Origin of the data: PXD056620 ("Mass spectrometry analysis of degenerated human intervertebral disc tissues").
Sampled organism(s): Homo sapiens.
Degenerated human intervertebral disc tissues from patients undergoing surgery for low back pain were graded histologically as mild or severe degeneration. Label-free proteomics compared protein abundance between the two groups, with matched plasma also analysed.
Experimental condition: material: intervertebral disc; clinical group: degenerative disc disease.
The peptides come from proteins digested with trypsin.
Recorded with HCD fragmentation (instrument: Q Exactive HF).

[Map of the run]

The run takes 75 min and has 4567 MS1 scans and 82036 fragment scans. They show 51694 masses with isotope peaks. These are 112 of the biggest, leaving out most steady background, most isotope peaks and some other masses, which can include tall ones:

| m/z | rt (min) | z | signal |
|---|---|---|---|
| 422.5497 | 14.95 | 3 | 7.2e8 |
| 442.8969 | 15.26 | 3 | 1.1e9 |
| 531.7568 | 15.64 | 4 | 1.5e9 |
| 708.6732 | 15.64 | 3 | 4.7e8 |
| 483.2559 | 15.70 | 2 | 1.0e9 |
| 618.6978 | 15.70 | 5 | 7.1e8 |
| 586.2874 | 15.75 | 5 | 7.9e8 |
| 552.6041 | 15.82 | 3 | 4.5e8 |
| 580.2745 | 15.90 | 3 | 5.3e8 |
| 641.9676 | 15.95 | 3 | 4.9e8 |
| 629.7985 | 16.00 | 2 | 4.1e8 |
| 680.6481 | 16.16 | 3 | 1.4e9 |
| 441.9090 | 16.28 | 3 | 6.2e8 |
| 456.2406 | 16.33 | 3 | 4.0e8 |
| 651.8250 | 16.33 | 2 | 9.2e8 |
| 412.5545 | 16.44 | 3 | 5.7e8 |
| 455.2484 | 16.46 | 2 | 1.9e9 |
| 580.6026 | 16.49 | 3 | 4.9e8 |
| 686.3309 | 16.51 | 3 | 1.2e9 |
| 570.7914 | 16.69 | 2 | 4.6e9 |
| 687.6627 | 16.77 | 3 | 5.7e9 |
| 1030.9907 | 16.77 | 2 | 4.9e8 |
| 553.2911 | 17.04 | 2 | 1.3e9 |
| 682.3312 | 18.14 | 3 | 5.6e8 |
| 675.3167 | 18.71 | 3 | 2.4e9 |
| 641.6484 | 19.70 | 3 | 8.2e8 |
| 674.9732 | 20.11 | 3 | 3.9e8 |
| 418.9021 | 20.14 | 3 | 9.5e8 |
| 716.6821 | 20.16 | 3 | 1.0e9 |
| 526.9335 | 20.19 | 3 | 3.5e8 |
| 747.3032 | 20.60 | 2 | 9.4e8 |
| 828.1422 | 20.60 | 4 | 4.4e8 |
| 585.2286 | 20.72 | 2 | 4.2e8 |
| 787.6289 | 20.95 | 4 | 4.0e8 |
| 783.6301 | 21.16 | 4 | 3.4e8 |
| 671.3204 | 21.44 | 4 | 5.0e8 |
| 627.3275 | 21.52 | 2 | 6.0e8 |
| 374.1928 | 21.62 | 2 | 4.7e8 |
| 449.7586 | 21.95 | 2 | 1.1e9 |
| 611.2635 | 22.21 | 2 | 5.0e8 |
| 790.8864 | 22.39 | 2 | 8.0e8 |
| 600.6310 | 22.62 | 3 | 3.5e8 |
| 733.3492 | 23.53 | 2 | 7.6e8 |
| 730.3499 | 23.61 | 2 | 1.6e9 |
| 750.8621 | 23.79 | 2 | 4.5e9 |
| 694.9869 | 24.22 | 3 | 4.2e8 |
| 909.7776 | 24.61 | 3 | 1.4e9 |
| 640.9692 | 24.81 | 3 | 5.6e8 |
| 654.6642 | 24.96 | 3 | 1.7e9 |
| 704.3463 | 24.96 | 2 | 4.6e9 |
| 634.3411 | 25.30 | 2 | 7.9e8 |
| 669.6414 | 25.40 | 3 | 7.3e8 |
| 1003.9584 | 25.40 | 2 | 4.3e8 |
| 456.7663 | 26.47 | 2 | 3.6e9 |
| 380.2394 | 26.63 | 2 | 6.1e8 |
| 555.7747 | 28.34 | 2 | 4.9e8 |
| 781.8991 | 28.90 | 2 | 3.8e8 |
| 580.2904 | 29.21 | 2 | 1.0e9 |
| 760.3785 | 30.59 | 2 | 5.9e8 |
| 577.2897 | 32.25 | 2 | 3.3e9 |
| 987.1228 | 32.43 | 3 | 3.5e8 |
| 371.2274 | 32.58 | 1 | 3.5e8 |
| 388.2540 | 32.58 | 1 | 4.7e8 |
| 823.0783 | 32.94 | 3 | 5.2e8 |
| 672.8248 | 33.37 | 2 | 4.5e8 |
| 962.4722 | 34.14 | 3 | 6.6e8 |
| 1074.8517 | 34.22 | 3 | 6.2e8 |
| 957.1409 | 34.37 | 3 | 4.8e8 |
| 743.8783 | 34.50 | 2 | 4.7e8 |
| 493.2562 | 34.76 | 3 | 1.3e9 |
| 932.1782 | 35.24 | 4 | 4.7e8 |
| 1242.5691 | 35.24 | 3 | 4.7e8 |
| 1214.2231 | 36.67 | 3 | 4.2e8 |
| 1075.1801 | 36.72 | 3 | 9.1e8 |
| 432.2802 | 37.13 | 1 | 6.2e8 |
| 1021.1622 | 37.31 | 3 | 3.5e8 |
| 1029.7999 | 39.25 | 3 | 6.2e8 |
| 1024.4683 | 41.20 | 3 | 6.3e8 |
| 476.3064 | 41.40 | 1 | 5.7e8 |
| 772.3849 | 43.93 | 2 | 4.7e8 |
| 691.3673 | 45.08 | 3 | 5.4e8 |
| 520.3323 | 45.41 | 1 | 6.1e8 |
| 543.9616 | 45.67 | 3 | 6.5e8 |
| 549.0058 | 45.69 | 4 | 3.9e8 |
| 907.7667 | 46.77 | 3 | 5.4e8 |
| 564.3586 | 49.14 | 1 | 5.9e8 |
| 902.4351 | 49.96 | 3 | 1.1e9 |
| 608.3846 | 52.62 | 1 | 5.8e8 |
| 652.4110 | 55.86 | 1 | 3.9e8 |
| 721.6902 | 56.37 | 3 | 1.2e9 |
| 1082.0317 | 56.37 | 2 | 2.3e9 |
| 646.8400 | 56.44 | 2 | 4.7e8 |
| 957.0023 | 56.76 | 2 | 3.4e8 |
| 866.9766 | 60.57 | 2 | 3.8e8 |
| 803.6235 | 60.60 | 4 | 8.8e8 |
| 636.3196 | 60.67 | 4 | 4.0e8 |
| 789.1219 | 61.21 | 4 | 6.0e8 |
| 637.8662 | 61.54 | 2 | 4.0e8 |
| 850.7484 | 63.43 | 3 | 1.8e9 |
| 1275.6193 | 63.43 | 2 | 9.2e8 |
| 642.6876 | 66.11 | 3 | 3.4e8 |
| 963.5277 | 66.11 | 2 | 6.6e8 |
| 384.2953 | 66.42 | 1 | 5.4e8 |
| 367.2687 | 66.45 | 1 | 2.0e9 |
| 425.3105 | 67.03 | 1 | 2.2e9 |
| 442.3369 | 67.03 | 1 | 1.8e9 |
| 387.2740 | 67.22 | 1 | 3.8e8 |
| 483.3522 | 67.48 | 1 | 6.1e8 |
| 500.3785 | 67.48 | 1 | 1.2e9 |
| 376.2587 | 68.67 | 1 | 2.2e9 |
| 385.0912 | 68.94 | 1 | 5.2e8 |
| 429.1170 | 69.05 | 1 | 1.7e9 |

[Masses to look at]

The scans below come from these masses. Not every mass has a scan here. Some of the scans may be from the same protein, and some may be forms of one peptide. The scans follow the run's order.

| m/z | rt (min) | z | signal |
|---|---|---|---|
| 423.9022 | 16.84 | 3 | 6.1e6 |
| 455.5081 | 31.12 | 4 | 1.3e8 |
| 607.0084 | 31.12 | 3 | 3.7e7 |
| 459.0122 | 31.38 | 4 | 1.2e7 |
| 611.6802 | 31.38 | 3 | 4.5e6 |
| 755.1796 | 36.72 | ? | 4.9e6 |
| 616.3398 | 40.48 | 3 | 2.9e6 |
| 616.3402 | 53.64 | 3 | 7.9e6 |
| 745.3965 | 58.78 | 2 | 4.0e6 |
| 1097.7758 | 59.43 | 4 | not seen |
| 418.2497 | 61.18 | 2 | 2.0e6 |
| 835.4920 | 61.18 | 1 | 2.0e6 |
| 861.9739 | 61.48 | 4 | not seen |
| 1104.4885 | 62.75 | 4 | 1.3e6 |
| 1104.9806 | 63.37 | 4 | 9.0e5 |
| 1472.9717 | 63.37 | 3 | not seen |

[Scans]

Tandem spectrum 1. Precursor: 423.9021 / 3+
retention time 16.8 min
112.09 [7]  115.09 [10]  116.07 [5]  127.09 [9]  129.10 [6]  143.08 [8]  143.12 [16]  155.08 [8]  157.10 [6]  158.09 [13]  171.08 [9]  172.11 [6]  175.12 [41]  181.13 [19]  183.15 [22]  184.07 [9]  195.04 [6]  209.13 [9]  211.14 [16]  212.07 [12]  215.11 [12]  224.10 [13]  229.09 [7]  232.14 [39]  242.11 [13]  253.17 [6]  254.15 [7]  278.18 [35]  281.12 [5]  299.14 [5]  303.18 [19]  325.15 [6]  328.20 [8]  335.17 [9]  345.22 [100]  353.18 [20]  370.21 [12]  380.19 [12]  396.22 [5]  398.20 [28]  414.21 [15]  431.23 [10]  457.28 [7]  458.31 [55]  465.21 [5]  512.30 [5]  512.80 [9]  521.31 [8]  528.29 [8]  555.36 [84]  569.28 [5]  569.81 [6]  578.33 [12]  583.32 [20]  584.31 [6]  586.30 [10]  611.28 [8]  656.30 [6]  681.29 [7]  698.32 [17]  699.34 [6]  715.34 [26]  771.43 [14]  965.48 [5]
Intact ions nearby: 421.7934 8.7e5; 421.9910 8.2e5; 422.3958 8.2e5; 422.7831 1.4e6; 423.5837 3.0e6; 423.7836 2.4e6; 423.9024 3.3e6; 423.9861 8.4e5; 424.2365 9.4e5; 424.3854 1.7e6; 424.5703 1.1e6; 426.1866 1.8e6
Interpreted peaks:
175.12: y_1 +R
232.14: y_2 +G
345.22: y_3 +I
458.31: y_4 +L
555.36: y_5 +P
278.18: y_5(2+)
771.43: y_7 +SE
457.28: y_8(2+) +K[Methyl]
521.31: y_9(2+) +Q
578.33: y_10(2+) +N
229.09: b_2 +NN
586.30: b_5 +QK[Methyl]S
715.34: b_6 +E
158.09: y_1-17
215.11: y_2-17
328.20: y_3-17
512.30: y_9-18(2+)
512.80: y_9-17(2+)
569.81: y_10-17(2+)
212.07: b_2-17
183.15: internal PL-28
211.14: internal PL
112.09: R-17 immonium
Top hit: NNQK[Methyl]SEPLIGR (good)
From: Fibronectin (FN1, P02751)

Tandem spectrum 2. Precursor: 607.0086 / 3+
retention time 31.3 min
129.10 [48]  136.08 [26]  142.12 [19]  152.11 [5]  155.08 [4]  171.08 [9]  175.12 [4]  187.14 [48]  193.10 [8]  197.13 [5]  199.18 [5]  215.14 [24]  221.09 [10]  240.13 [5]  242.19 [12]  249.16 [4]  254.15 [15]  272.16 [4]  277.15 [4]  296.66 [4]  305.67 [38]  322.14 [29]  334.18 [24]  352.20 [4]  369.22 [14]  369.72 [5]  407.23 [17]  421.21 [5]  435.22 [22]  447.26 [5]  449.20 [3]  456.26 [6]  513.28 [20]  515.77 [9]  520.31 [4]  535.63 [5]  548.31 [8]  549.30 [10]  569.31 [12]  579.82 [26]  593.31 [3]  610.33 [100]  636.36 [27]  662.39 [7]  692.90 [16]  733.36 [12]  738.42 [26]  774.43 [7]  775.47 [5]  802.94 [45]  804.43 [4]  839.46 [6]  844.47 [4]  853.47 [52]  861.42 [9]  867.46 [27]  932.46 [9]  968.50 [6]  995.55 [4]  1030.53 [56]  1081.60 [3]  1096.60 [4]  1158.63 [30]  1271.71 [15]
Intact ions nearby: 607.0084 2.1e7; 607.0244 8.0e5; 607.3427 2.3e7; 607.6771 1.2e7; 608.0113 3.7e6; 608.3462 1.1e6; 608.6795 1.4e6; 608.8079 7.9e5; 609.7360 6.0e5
Interpreted peaks:
175.12: y_1 +R
369.22: y_3 +PP
456.26: y_4 +S
513.28: y_5 +G
610.33: y_6 +P
305.67: y_6(2+)
738.42: y_7 +K
369.72: y_7(2+)
867.46: y_8 +E
1030.53: y_9 +Y
515.77: y_9(2+)
1158.63: y_10 +K
579.82: y_10(2+)
1271.71: y_11 +I
636.36: y_11(2+)
692.90: y_12(2+) +I
802.94: y_14(2+) +GY
535.63: y_14(3+)
853.47: y_15(2+) +T
569.31: y_15(3+)
215.14: b_2 +IT
272.16: b_3 +G
435.22: b_4 +Y
548.31: b_5 +I
1081.60: b_9
774.43: b_14(2+)
352.20: y_3-17
593.31: y_6-17
296.66: y_6-18(2+)
844.47: y_15-18(2+)
197.13: b_2-18
254.15: b_3-18
187.14: a_2
407.23: a_4
520.31: a_5
155.08: internal PG
193.10: internal GY-28
221.09: internal GY
242.19: internal IK
249.16: internal YI-28
277.15: internal YI
322.14: internal TGY
334.18: internal GYI
421.21: internal KYE
447.26: internal GYII
549.30: internal KYEK
136.08: Y immonium
Top hit: ITGYIIKYEKPGSPPR (firm)
From: Fibronectin (FN1, P02751)

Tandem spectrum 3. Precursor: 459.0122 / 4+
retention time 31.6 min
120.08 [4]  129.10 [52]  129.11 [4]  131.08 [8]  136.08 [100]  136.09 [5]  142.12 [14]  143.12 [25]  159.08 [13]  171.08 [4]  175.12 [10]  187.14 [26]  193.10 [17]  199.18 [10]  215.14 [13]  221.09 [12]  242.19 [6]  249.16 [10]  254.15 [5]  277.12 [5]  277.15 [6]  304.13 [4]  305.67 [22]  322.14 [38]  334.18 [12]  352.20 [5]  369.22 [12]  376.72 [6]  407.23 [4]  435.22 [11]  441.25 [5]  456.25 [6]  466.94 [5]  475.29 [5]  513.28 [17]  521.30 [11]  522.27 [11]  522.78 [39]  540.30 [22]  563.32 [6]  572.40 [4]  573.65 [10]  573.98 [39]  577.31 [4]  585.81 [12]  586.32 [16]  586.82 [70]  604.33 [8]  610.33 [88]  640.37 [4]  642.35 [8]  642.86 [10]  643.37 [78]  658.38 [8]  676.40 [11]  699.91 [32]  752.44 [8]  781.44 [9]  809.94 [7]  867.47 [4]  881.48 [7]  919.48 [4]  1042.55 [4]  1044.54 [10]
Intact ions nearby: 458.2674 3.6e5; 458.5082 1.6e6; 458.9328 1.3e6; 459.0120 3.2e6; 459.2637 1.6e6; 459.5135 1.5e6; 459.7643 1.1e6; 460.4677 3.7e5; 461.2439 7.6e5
Against scan 2, the neutral mass is about 14.02 Da heavier. Recurring here: scan 2's b_2, b_4, y_1, y_3, y_4, y_5, y_6 and y_6(2+). Shifted by that mass, divided by the ion's charge: scan 2's b_14(2+) to 781.44, y_7 to 752.44, y_7(2+) to 376.72, y_8 to 881.48, y_9 to 1044.54.
Interpreted peaks:
175.12: y_1 +R
369.22: y_3 +PP
456.25: y_4 +S
513.28: y_5 +G
610.33: y_6 +P
305.67: y_6(2+)
752.44: y_7 +K[Methyl]
376.72: y_7(2+)
881.48: y_8 +E
441.25: y_8(2+)
1044.54: y_9 +Y
522.78: y_9(2+)
586.82: y_10(2+) +K
643.37: y_11(2+) +I
699.91: y_12(2+) +I
466.94: y_12(3+)
809.94: y_14(2+) +GY
540.30: y_14(3+)
573.98: y_15(3+) +T
215.14: b_2 +IT
435.22: b_4 +GY
781.44: b_14(2+)
521.30: b_14(3+)
352.20: y_3-17
254.15: b_3-18
187.14: a_2
407.23: a_4
131.08: internal TG-28
159.08: internal TG
193.10: internal GY-28
221.09: internal GY
242.19: internal IK
249.16: internal YI-28
277.15: internal YI
304.13: internal TGY-18
322.14: internal TGY
334.18: internal GYI
563.32: internal KYEK[Methyl]
129.11: R immonium
136.08: Y immonium
Top hit: ITGYIIKYEK[Methyl]PGSPPR (good)
From: Fibronectin (FN1, P02751)

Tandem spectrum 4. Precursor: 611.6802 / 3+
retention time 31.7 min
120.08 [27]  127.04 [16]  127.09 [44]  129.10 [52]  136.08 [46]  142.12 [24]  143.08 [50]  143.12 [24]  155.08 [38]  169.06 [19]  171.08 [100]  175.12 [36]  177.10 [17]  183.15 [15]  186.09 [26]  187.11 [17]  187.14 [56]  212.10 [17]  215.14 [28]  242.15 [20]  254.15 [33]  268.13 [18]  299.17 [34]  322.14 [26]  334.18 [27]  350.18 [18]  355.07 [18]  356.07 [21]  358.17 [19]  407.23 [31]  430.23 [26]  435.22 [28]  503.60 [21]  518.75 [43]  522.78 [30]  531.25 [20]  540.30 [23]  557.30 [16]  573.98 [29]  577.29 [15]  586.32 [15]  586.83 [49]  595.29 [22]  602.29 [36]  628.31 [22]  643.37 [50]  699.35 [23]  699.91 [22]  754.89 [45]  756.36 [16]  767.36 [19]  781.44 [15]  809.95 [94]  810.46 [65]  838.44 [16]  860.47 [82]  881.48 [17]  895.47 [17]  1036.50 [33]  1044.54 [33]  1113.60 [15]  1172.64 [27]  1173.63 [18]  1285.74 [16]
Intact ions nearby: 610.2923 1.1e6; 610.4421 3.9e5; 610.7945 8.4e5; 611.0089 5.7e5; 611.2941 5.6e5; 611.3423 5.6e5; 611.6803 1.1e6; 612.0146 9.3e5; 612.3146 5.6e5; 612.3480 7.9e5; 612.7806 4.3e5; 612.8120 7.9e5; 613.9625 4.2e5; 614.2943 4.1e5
The same neutral mass as scan 3, at another charge and at about the same time. Recurring here: that scan's y_8, y_9, y_9(2+), y_10(2+), y_11(2+), y_12(2+), y_14(2+) and y_14(3+).
Interpreted peaks:
175.12: y_1 +R
881.48: y_8
1044.54: y_9 +Y
522.78: y_9(2+)
1172.64: y_10 +K
586.83: y_10(2+)
1285.74: y_11 +I
643.37: y_11(2+)
699.91: y_12(2+) +I
809.95: y_14(2+) +GY
540.30: y_14(3+)
860.47: y_15(2+) +T
215.14: b_2 +IT
435.22: b_4 +GY
781.44: b_14(2+)
254.15: b_3-18
187.14: a_2
407.23: a_4
322.14: internal TGY
334.18: internal GYI
136.08: Y immonium
Top hit: ITGYIIKYEK[Methyl]PGSPPR (fair) / ITGYIIKYE[Methyl]KPGSPPR (speculative)
These differ only in where the modification sits.
From: Fibronectin (FN1, P02751)

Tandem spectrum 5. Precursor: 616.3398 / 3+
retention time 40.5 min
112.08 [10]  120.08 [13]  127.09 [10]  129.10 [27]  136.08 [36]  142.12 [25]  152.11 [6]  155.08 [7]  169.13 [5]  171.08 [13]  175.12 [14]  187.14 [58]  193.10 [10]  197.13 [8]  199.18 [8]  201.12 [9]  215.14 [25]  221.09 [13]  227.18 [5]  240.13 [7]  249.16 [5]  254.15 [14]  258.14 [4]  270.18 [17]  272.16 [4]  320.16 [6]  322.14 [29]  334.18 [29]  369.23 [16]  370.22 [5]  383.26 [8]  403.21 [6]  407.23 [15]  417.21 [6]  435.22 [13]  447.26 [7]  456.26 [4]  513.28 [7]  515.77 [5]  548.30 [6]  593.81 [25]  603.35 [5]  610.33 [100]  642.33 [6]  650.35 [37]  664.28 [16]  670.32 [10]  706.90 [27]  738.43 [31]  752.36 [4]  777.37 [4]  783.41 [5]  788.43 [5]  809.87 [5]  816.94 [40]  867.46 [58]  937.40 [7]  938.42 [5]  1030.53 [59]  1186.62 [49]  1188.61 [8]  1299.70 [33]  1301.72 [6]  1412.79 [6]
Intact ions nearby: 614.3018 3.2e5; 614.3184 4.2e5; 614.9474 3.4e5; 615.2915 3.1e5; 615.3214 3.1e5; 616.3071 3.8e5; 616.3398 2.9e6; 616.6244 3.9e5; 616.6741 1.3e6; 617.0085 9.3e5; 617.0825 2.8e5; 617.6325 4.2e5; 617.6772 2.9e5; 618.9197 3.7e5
Compared with scan 2, the neutral mass is about 27.99 Da heavier. The peaks in common include that scan's y_3, y_4, y_5, y_6, y_7, y_8, y_9 and y_9(2+). Shifted by that mass, divided by the ion's charge: that scan's b_14(2+) to 788.43, y_10 to 1186.62, y_10(2+) to 593.81, y_11 to 1299.70, y_11(2+) to 650.35.
Interpreted peaks:
175.12: y_1 +R
369.23: y_3 +PP
456.26: y_4 +S
513.28: y_5 +G
610.33: y_6 +P
738.43: y_7 +K
867.46: y_8 +E
1030.53: y_9 +Y
515.77: y_9(2+)
1186.62: y_10 +K[Formyl]
593.81: y_10(2+)
1299.70: y_11 +I
650.35: y_11(2+)
1412.79: y_12 +I
706.90: y_12(2+)
816.94: y_14(2+) +GY
215.14: b_2 +IT
272.16: b_3 +G
435.22: b_4 +Y
548.30: b_5 +I
788.43: b_14(2+)
197.13: b_2-18
254.15: b_3-18
417.21: b_4-18
187.14: a_2
407.23: a_4
127.09: internal PG-28
155.08: internal PG
193.10: internal GY-28
199.18: internal II-28
221.09: internal GY
227.18: internal II
240.13: internal EK-18
258.14: internal EK
270.18: internal IK[Formyl]
320.16: internal K[Formyl]Y
322.14: internal TGY
334.18: internal GYI
383.26: internal IIK[Formyl]
447.26: internal GYII
136.08: Y immonium
Top hit: ITGYIIK[Formyl]YEKPGSPPR (good)
From: Fibronectin (FN1, P02751)

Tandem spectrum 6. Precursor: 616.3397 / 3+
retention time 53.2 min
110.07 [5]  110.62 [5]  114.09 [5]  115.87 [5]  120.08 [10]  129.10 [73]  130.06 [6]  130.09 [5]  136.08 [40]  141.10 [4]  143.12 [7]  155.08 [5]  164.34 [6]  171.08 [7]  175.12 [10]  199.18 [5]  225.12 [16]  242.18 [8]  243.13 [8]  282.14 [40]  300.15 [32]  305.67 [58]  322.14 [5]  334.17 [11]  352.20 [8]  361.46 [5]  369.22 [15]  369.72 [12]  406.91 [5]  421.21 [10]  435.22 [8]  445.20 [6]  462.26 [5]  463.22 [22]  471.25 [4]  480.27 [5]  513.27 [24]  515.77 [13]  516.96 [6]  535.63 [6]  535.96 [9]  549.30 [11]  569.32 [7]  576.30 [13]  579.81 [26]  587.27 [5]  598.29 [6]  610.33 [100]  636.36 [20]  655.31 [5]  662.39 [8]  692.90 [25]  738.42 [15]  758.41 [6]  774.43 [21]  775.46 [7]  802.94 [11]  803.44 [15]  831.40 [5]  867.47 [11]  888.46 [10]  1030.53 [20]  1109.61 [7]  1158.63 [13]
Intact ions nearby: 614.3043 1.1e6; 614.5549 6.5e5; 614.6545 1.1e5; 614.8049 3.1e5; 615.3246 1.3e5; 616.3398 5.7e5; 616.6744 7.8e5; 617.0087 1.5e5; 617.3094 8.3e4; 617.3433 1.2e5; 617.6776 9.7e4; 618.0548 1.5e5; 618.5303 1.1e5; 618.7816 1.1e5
Same precursor as scan 5, but 13 min later. A modification may sit on another residue here, which would move the fragments between the two sites. The peaks in common include that scan's y_1, y_3, y_5, y_6, y_7, y_8, y_9 and y_9(2+).
Interpreted peaks:
175.12: y_1 +R
369.22: y_3 +PP
513.27: y_5 +GS
610.33: y_6 +P
305.67: y_6(2+)
738.42: y_7 +K
369.72: y_7(2+)
867.47: y_8 +E
1030.53: y_9 +Y
515.77: y_9(2+)
1158.63: y_10 +K
579.81: y_10(2+)
636.36: y_11(2+) +I
692.90: y_12(2+) +I
774.43: y_13(2+) +Y
802.94: y_14(2+) +G
535.63: y_14(3+)
243.13: b_2 +[Formyl]-IT
300.15: b_3 +G
463.22: b_4 +Y
576.30: b_5 +I
352.20: y_3-17
225.12: b_2-18
282.14: b_3-18
445.20: b_4-18
114.09: a_1
435.22: a_4
155.08: internal PG
242.18: internal IK
322.14: internal TGY
334.17: internal GYI
421.21: internal KYE
549.30: internal KYEK
136.08: Y immonium
535.96: y_14(3+) 13C
803.44: y_14(2+) 13C
Top hit: [Formyl]-ITGYIIKYEKPGSPPR (good)
From: Fibronectin (FN1, P02751)

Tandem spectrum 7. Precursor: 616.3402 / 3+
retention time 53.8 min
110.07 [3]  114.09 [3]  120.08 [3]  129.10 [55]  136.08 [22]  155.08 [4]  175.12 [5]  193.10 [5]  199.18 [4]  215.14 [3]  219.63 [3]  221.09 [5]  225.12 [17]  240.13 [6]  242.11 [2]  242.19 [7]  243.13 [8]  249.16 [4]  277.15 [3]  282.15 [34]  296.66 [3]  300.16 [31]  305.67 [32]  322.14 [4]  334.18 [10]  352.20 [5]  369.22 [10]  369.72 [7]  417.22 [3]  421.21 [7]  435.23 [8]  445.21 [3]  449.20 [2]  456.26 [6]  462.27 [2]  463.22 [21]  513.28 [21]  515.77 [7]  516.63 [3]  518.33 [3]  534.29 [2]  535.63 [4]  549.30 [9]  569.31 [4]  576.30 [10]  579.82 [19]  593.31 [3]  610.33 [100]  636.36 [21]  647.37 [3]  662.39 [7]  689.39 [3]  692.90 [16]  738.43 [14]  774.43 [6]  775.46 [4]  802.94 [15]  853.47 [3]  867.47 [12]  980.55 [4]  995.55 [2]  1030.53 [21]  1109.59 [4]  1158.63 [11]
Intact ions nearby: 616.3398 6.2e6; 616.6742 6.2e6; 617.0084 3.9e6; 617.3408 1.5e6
The same precursor as scan 5, but 13 min later. A modification may sit on another residue here, which would move the fragments between the two sites. The peaks in common include that scan's y_3, y_4, y_5, y_6, y_7, y_8, y_9 and y_9(2+).
Interpreted peaks:
175.12: y_1 +R
369.22: y_3 +PP
456.26: y_4 +S
513.28: y_5 +G
610.33: y_6 +P
305.67: y_6(2+)
738.43: y_7 +K
369.72: y_7(2+)
867.47: y_8 +E
1030.53: y_9 +Y
515.77: y_9(2+)
1158.63: y_10 +K
579.82: y_10(2+)
636.36: y_11(2+) +I
692.90: y_12(2+) +I
774.43: y_13(2+) +Y
516.63: y_13(3+)
802.94: y_14(2+) +G
535.63: y_14(3+)
853.47: y_15(2+) +T
569.31: y_15(3+)
243.13: b_2 +[Formyl]-IT
300.16: b_3 +G
463.22: b_4 +Y
576.30: b_5 +I
689.39: b_6 +I
980.55: b_8 +KY
1109.59: b_9 +E
352.20: y_3-17
219.63: y_4-18(2+)
593.31: y_6-17
296.66: y_6-18(2+)
225.12: b_2-18
282.15: b_3-18
445.21: b_4-18
114.09: a_1
215.14: a_2
435.23: a_4
155.08: internal PG
193.10: internal GY-28
221.09: internal GY
242.11: internal PGS
242.19: internal IK
249.16: internal YI-28
277.15: internal YI
322.14: internal TGY
334.18: internal GYI
421.21: internal KYE
518.33: internal YIIK
534.29: internal IKYE
549.30: internal KYEK
136.08: Y immonium
Top hit: [Formyl]-ITGYIIKYEKPGSPPR (good)
From: Fibronectin (FN1, P02751)

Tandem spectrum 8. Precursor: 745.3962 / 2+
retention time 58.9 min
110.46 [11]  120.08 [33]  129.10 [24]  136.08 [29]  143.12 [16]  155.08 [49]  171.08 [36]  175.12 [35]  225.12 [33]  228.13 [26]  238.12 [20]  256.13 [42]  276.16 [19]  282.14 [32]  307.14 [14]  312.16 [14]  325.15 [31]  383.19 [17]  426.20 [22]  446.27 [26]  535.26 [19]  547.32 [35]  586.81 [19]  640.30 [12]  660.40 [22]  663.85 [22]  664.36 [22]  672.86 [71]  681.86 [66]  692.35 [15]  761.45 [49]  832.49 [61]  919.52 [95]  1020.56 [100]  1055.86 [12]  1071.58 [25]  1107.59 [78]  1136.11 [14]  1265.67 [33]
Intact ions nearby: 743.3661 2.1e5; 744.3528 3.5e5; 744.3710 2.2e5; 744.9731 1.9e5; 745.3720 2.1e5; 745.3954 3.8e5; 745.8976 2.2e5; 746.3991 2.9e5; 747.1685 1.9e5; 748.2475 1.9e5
Interpreted peaks:
175.12: y_1 +R
276.16: y_2 +T
446.27: y_4 +GL
547.32: y_5 +T
660.40: y_6 +L
761.45: y_7 +T
832.49: y_8 +A
919.52: y_9 +S
1020.56: y_10 +T
1107.59: y_11 +S
1265.67: y_13 +GT
681.86: y_14(2+) +P
225.12: b_2 +[Formyl]-VP
282.14: b_3 +G
383.19: b_4 +T
672.86: y_14-18(2+)
640.30: b_7-18
155.08: internal PG
238.12: internal PGT-18
256.13: internal PGT
Top hit: [Formyl]-VPGTSTSATLTGLTR (good)
From: Fibronectin (FN1, P02751)

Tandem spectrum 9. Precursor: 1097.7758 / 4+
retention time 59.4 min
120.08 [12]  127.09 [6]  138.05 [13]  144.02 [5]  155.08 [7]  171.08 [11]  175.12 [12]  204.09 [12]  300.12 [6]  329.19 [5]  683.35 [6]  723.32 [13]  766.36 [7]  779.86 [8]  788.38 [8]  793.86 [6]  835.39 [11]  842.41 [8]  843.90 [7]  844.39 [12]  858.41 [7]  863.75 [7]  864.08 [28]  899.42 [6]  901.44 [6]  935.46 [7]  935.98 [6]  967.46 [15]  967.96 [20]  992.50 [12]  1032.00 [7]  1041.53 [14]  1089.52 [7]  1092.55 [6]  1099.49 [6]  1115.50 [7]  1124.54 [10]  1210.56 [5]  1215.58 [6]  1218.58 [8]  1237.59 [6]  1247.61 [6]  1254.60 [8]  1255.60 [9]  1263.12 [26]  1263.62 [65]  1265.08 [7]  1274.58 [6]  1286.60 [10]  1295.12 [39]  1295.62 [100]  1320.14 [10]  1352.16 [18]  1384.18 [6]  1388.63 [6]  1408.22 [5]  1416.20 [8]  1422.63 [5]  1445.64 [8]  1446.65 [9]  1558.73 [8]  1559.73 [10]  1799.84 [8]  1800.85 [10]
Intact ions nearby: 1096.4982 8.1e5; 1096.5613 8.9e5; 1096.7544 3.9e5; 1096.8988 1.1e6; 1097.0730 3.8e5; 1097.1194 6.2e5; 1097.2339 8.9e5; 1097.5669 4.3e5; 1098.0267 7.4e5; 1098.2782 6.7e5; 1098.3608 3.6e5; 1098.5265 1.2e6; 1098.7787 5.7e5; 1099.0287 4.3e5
Interpreted peaks:
175.12: y_1 +R
967.46: y_16(2+)
1295.12: y_23(2+)
863.75: y_23(3+)
901.44: y_24(3+) +L
683.35: b_6
1115.50: b_10
1388.63: b_13 +TGN[Deamidated]
1445.64: b_14 +G
723.32: b_14(2+)
1558.73: b_15 +I
779.86: b_15(2+)
843.90: b_16(2+) +Q
1799.84: b_17 +L
1320.14: b_26(2+)
788.38: y_12-18(2+)
1237.59: y_22-18(2+)
1263.12: y_23-64(2+)
1286.60: y_23-17(2+)
835.39: b_16-17(2+)
120.08: F immonium
967.96: y_16(2+) 13C
1263.62: y_23-64(2+) 13C
1295.62: y_23(2+) 13C
1446.65: b_14 13C
1559.73: b_15 13C
1800.85: b_17 13C
Top hit: TPFVTHPGYDTGN[Deamidated]GIQLPGTSGQQPSVGQQM[Oxidation]IFEEHGFRR (speculative) / TPFVTHPGYDTGN[Deamidated]GIQLPGTSGQQP[Oxidation]SVGQQMIFEEHGFRR (speculative) / TPFVTHPGYDTGN[Deamidated]GIQLP[Oxidation]GTSGQQPSVGQQMIFEEHGFRR (speculative)
These differ only in where the modification sits.
From: Fibronectin (FN1, P02751), if the peptide is right

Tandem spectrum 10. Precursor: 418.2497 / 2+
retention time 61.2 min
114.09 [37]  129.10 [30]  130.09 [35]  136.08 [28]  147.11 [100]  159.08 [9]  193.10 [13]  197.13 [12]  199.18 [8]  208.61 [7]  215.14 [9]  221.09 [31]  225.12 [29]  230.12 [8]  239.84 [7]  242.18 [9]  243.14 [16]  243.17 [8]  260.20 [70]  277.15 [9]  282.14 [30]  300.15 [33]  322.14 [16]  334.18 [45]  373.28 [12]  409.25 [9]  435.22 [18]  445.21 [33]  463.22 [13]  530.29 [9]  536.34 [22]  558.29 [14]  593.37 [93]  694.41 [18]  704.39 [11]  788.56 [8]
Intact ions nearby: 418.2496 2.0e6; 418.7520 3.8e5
Compared with scan 6, the neutral mass is about 1011.51 Da lighter. The peaks in common include scan 6's b_2, b_3 and b_4. Moved by the same mass: scan 6's y_10 to 147.11 (y_1 here).
Interpreted peaks:
147.11: y_1 +K
260.20: y_2 +I
373.28: y_3 +I
536.34: y_4 +Y
593.37: y_5 +G
694.41: y_6 +T
243.14: b_2 +[Formyl]-IT
300.15: b_3 +G
463.22: b_4 +Y
129.10: y_1-18
130.09: y_1-17
243.17: y_2-17
225.12: b_2-18
282.14: b_3-18
445.21: b_4-18
558.29: b_5-18
114.09: a_1
215.14: a_2
435.22: a_4
409.25: parent-18(2+)
159.08: internal TG
193.10: internal GY-28
221.09: internal GY
277.15: internal YI
334.18: internal GYI
136.08: Y immonium
Top hit: [Formyl]-ITGYIIK (good)
From: Fibronectin (FN1, P02751)

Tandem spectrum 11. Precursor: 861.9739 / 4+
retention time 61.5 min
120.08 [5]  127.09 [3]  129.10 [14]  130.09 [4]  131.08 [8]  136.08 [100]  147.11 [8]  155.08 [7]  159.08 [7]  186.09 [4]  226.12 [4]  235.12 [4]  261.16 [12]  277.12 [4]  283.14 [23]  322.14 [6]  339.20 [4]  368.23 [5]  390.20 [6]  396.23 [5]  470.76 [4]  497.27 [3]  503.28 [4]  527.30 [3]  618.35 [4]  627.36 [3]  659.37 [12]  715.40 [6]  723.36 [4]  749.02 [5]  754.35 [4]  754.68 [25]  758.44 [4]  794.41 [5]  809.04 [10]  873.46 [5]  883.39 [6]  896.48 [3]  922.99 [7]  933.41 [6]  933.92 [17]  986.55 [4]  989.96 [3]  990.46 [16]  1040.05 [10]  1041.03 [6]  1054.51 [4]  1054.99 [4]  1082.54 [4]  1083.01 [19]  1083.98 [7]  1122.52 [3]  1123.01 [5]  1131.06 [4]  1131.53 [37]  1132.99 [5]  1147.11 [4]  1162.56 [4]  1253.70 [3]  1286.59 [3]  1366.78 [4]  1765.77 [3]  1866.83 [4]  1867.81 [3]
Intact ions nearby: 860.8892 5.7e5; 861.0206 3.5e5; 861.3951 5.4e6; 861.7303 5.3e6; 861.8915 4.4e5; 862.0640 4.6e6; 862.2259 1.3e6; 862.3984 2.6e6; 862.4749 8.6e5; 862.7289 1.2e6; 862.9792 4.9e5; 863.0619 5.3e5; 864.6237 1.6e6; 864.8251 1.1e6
Interpreted peaks:
147.11: y_1 +K
659.37: y_6
758.44: y_7 +V
873.46: y_8 +D
986.55: y_9 +L
922.99: y_17(2+)
1040.05: y_19(2+) +PH
1147.11: y_21(2+) +TL
129.10: b_2(2+) +KK
715.40: b_6
470.76: b_8(2+) +PQ
527.30: b_9(2+) +L
1253.70: b_11 +VT
627.36: b_11(2+)
1366.78: b_12 +L
896.48: b_24(3+)
130.09: y_1-17
618.35: b_11-18(2+)
Top hit: KKTDELPQLVTLPHPN[Deamidated]LHGPEILDVPSTVQK (fair)
From: Fibronectin (FN1, P02751), if the peptide is right

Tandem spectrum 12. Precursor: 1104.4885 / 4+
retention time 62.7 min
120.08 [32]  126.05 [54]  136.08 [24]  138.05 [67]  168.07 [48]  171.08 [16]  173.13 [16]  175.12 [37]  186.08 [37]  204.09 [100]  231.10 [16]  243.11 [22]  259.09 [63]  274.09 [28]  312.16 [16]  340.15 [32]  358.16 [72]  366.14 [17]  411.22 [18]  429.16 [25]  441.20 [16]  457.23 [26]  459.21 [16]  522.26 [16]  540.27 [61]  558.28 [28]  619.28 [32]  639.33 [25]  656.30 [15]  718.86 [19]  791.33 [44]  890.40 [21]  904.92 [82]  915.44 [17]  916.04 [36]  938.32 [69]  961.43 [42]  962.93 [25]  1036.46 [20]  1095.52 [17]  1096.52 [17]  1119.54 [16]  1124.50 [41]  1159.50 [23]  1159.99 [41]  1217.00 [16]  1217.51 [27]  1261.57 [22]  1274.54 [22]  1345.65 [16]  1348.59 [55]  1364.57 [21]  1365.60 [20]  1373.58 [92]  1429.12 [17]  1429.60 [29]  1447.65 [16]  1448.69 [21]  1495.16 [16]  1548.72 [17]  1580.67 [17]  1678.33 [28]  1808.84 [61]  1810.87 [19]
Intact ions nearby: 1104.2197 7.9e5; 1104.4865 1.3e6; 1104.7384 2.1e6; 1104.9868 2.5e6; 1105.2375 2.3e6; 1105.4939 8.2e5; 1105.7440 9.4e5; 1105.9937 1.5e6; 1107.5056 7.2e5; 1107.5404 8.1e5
Interpreted peaks:
175.12: y_1 +R
619.28: y_4 +EWE
791.33: y_6 +GD
890.40: y_7 +V
961.43: y_8 +A
1124.50: y_9 +Y
1261.57: y_10 +H
1348.59: y_11 +S
1447.65: y_12 +V
1548.72: y_13 +T
1808.84: y_15 +PY
904.92: y_15(2+)
1159.50: y_19(2+)
1217.00: y_20(2+) +D
1274.54: y_21(2+) +D
1373.58: y_23(2+) +PT
916.04: y_23(3+)
259.09: b_2 +EE
358.16: b_3 +V
457.23: b_4 +V
558.28: b_5 +T
915.44: b_9
1364.57: y_23-18(2+)
340.15: b_3-18
540.27: b_5-18
639.33: b_6-18
231.10: a_2
243.11: internal NQ
429.16: internal PTDD
120.08: F immonium
136.08: Y immonium
1159.99: y_19(2+) 13C
1217.51: y_20(2+) 13C
Top hit: EEVVTVGNSVNEGLNQPTDDSC[Carbamidomethyl]FDPYTVSHYAVGDEWER (firm)
From: Fibronectin (FN1, P02751)

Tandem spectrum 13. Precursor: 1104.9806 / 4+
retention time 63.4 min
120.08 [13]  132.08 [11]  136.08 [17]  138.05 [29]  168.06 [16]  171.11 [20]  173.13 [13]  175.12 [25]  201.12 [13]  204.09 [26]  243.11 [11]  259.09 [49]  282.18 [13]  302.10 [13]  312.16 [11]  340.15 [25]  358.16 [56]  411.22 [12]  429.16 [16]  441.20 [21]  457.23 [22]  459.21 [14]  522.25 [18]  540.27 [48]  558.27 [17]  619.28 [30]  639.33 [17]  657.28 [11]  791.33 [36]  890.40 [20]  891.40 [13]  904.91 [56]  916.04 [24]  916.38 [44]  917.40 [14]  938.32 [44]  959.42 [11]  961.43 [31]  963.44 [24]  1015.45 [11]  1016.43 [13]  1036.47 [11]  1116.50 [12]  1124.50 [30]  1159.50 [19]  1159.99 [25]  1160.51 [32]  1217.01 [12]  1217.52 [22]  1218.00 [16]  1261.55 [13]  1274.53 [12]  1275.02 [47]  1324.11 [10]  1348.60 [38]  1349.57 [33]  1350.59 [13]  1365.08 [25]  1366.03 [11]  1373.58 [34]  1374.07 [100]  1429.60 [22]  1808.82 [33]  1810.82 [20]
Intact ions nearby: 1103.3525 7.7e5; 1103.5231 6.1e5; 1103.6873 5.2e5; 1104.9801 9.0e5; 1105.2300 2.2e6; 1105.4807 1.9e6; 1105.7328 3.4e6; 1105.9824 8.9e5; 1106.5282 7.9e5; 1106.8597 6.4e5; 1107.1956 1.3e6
Interpreted peaks:
175.12: y_1 +R
619.28: y_4 +EWE
791.33: y_6 +GD
890.40: y_7 +V
961.43: y_8 +A
1124.50: y_9 +Y
1261.55: y_10 +H
1348.60: y_11 +S
1808.82: y_15
904.91: y_15(2+)
1159.50: y_19(2+)
1217.01: y_20(2+) +D
1274.53: y_21(2+) +D
1373.58: y_23(2+) +PT
916.04: y_23(3+)
259.09: b_2 +EE
358.16: b_3 +V
457.23: b_4 +V
558.27: b_5 +T
1365.08: y_23-17(2+)
340.15: b_3-18
540.27: b_5-18
639.33: b_6-18
171.11: internal GL
173.13: internal VT-28
201.12: internal VT
243.11: internal NQ
302.10: internal N[Deamidated]EG
429.16: internal PTDD
120.08: F immonium
136.08: Y immonium
916.38: y_23(3+) 13C
1217.52: y_20(2+) 13C
1374.07: y_23(2+) 13C
Top hit: EEVVTVGN[Deamidated]SVN[Deamidated]EGLNQPTDDSC[Carbamidomethyl]FDPYTVSHYAVGDEWER (speculative) / EEVVTVGN[Deamidated]SVNEGLN[Deamidated]QPTDDSC[Carbamidomethyl]FDPYTVSHYAVGDEWER (speculative) / EEVVTVGNSVN[Deamidated]EGLN[Deamidated]QPTDDSC[Carbamidomethyl]FDPYTVSHYAVGDEWER (speculative) / EEVVTVGN[Deamidated]SVNEGLNQ[Deamidated]PTDDSC[Carbamidomethyl]FDPYTVSHYAVGDEWER (speculative)
These differ only in where the modification sits.
From: Fibronectin (FN1, P02751), if the peptide is right

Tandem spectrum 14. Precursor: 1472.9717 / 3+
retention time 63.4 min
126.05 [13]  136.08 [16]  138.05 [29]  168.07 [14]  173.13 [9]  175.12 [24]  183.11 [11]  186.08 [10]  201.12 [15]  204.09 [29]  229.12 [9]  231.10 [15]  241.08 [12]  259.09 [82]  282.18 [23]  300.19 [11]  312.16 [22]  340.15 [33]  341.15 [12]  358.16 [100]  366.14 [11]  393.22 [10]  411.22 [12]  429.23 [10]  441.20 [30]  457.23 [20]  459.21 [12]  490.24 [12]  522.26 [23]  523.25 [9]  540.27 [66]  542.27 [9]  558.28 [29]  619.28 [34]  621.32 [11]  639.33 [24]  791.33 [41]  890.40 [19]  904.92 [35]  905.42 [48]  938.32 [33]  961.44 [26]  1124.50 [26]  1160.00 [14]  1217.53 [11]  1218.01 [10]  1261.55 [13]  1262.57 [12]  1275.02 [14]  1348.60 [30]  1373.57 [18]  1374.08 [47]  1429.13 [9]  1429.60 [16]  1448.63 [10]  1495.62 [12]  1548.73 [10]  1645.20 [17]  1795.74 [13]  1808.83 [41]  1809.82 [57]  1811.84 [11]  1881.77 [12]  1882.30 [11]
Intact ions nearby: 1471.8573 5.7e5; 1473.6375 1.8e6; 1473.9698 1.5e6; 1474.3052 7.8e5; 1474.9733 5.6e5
Interpreted peaks: no assignments
Top hit: none found

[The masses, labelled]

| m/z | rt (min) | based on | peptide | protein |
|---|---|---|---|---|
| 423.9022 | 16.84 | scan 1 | NNQK[Methyl]SEPLIGR | FN1 |
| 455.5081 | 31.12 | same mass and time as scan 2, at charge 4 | ITGYIIKYEKPGSPPR | FN1 |
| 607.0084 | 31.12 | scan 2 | ITGYIIKYEKPGSPPR | FN1 |
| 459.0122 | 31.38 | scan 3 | ITGYIIKYEK[Methyl]PGSPPR | FN1 |
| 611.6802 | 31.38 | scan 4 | ITGYIIKYEK[Methyl]PGSPPR (site uncertain) | FN1 |
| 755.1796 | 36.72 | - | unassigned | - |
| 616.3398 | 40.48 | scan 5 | ITGYIIK[Formyl]YEKPGSPPR | FN1 |
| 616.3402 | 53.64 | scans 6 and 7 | [Formyl]-ITGYIIKYEKPGSPPR | FN1 |
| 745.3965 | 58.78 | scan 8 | [Formyl]-VPGTSTSATLTGLTR | FN1 |
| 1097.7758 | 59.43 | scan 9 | TPFVTHPGYDTGN[Deamidated]GIQLPGTSGQQPSVGQQM[Oxidation]IFEEHGFRR (only a guess) | FN1, if the peptide is right |
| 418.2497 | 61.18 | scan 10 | [Formyl]-ITGYIIK | FN1 |
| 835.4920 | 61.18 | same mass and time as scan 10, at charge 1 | [Formyl]-ITGYIIK | FN1 |
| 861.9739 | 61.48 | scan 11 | KKTDELPQLVTLPHPN[Deamidated]LHGPEILDVPSTVQK (uncertain) | FN1, if the peptide is right |
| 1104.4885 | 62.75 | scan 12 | EEVVTVGNSVNEGLNQPTDDSC[Carbamidomethyl]FDPYTVSHYAVGDEWER | FN1 |
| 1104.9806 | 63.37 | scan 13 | EEVVTVGN[Deamidated]SVN[Deamidated]EGLNQPTDDSC[Carbamidomethyl]FDPYTVSHYAVGDEWER (only a guess) | FN1, if the peptide is right |
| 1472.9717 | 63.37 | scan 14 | unassigned | - |

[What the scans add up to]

- Scans 1, 2, 3, 4, 5, 6, 7, 8, 10 and 12: 5 peptides of Fibronectin (FN1, P02751). These scans cover residues 2021-2036, 2069-2079, 2241-2255 and 2276-2314 of its 2477 residues. Scans 9, 11 and 13 may belong here too.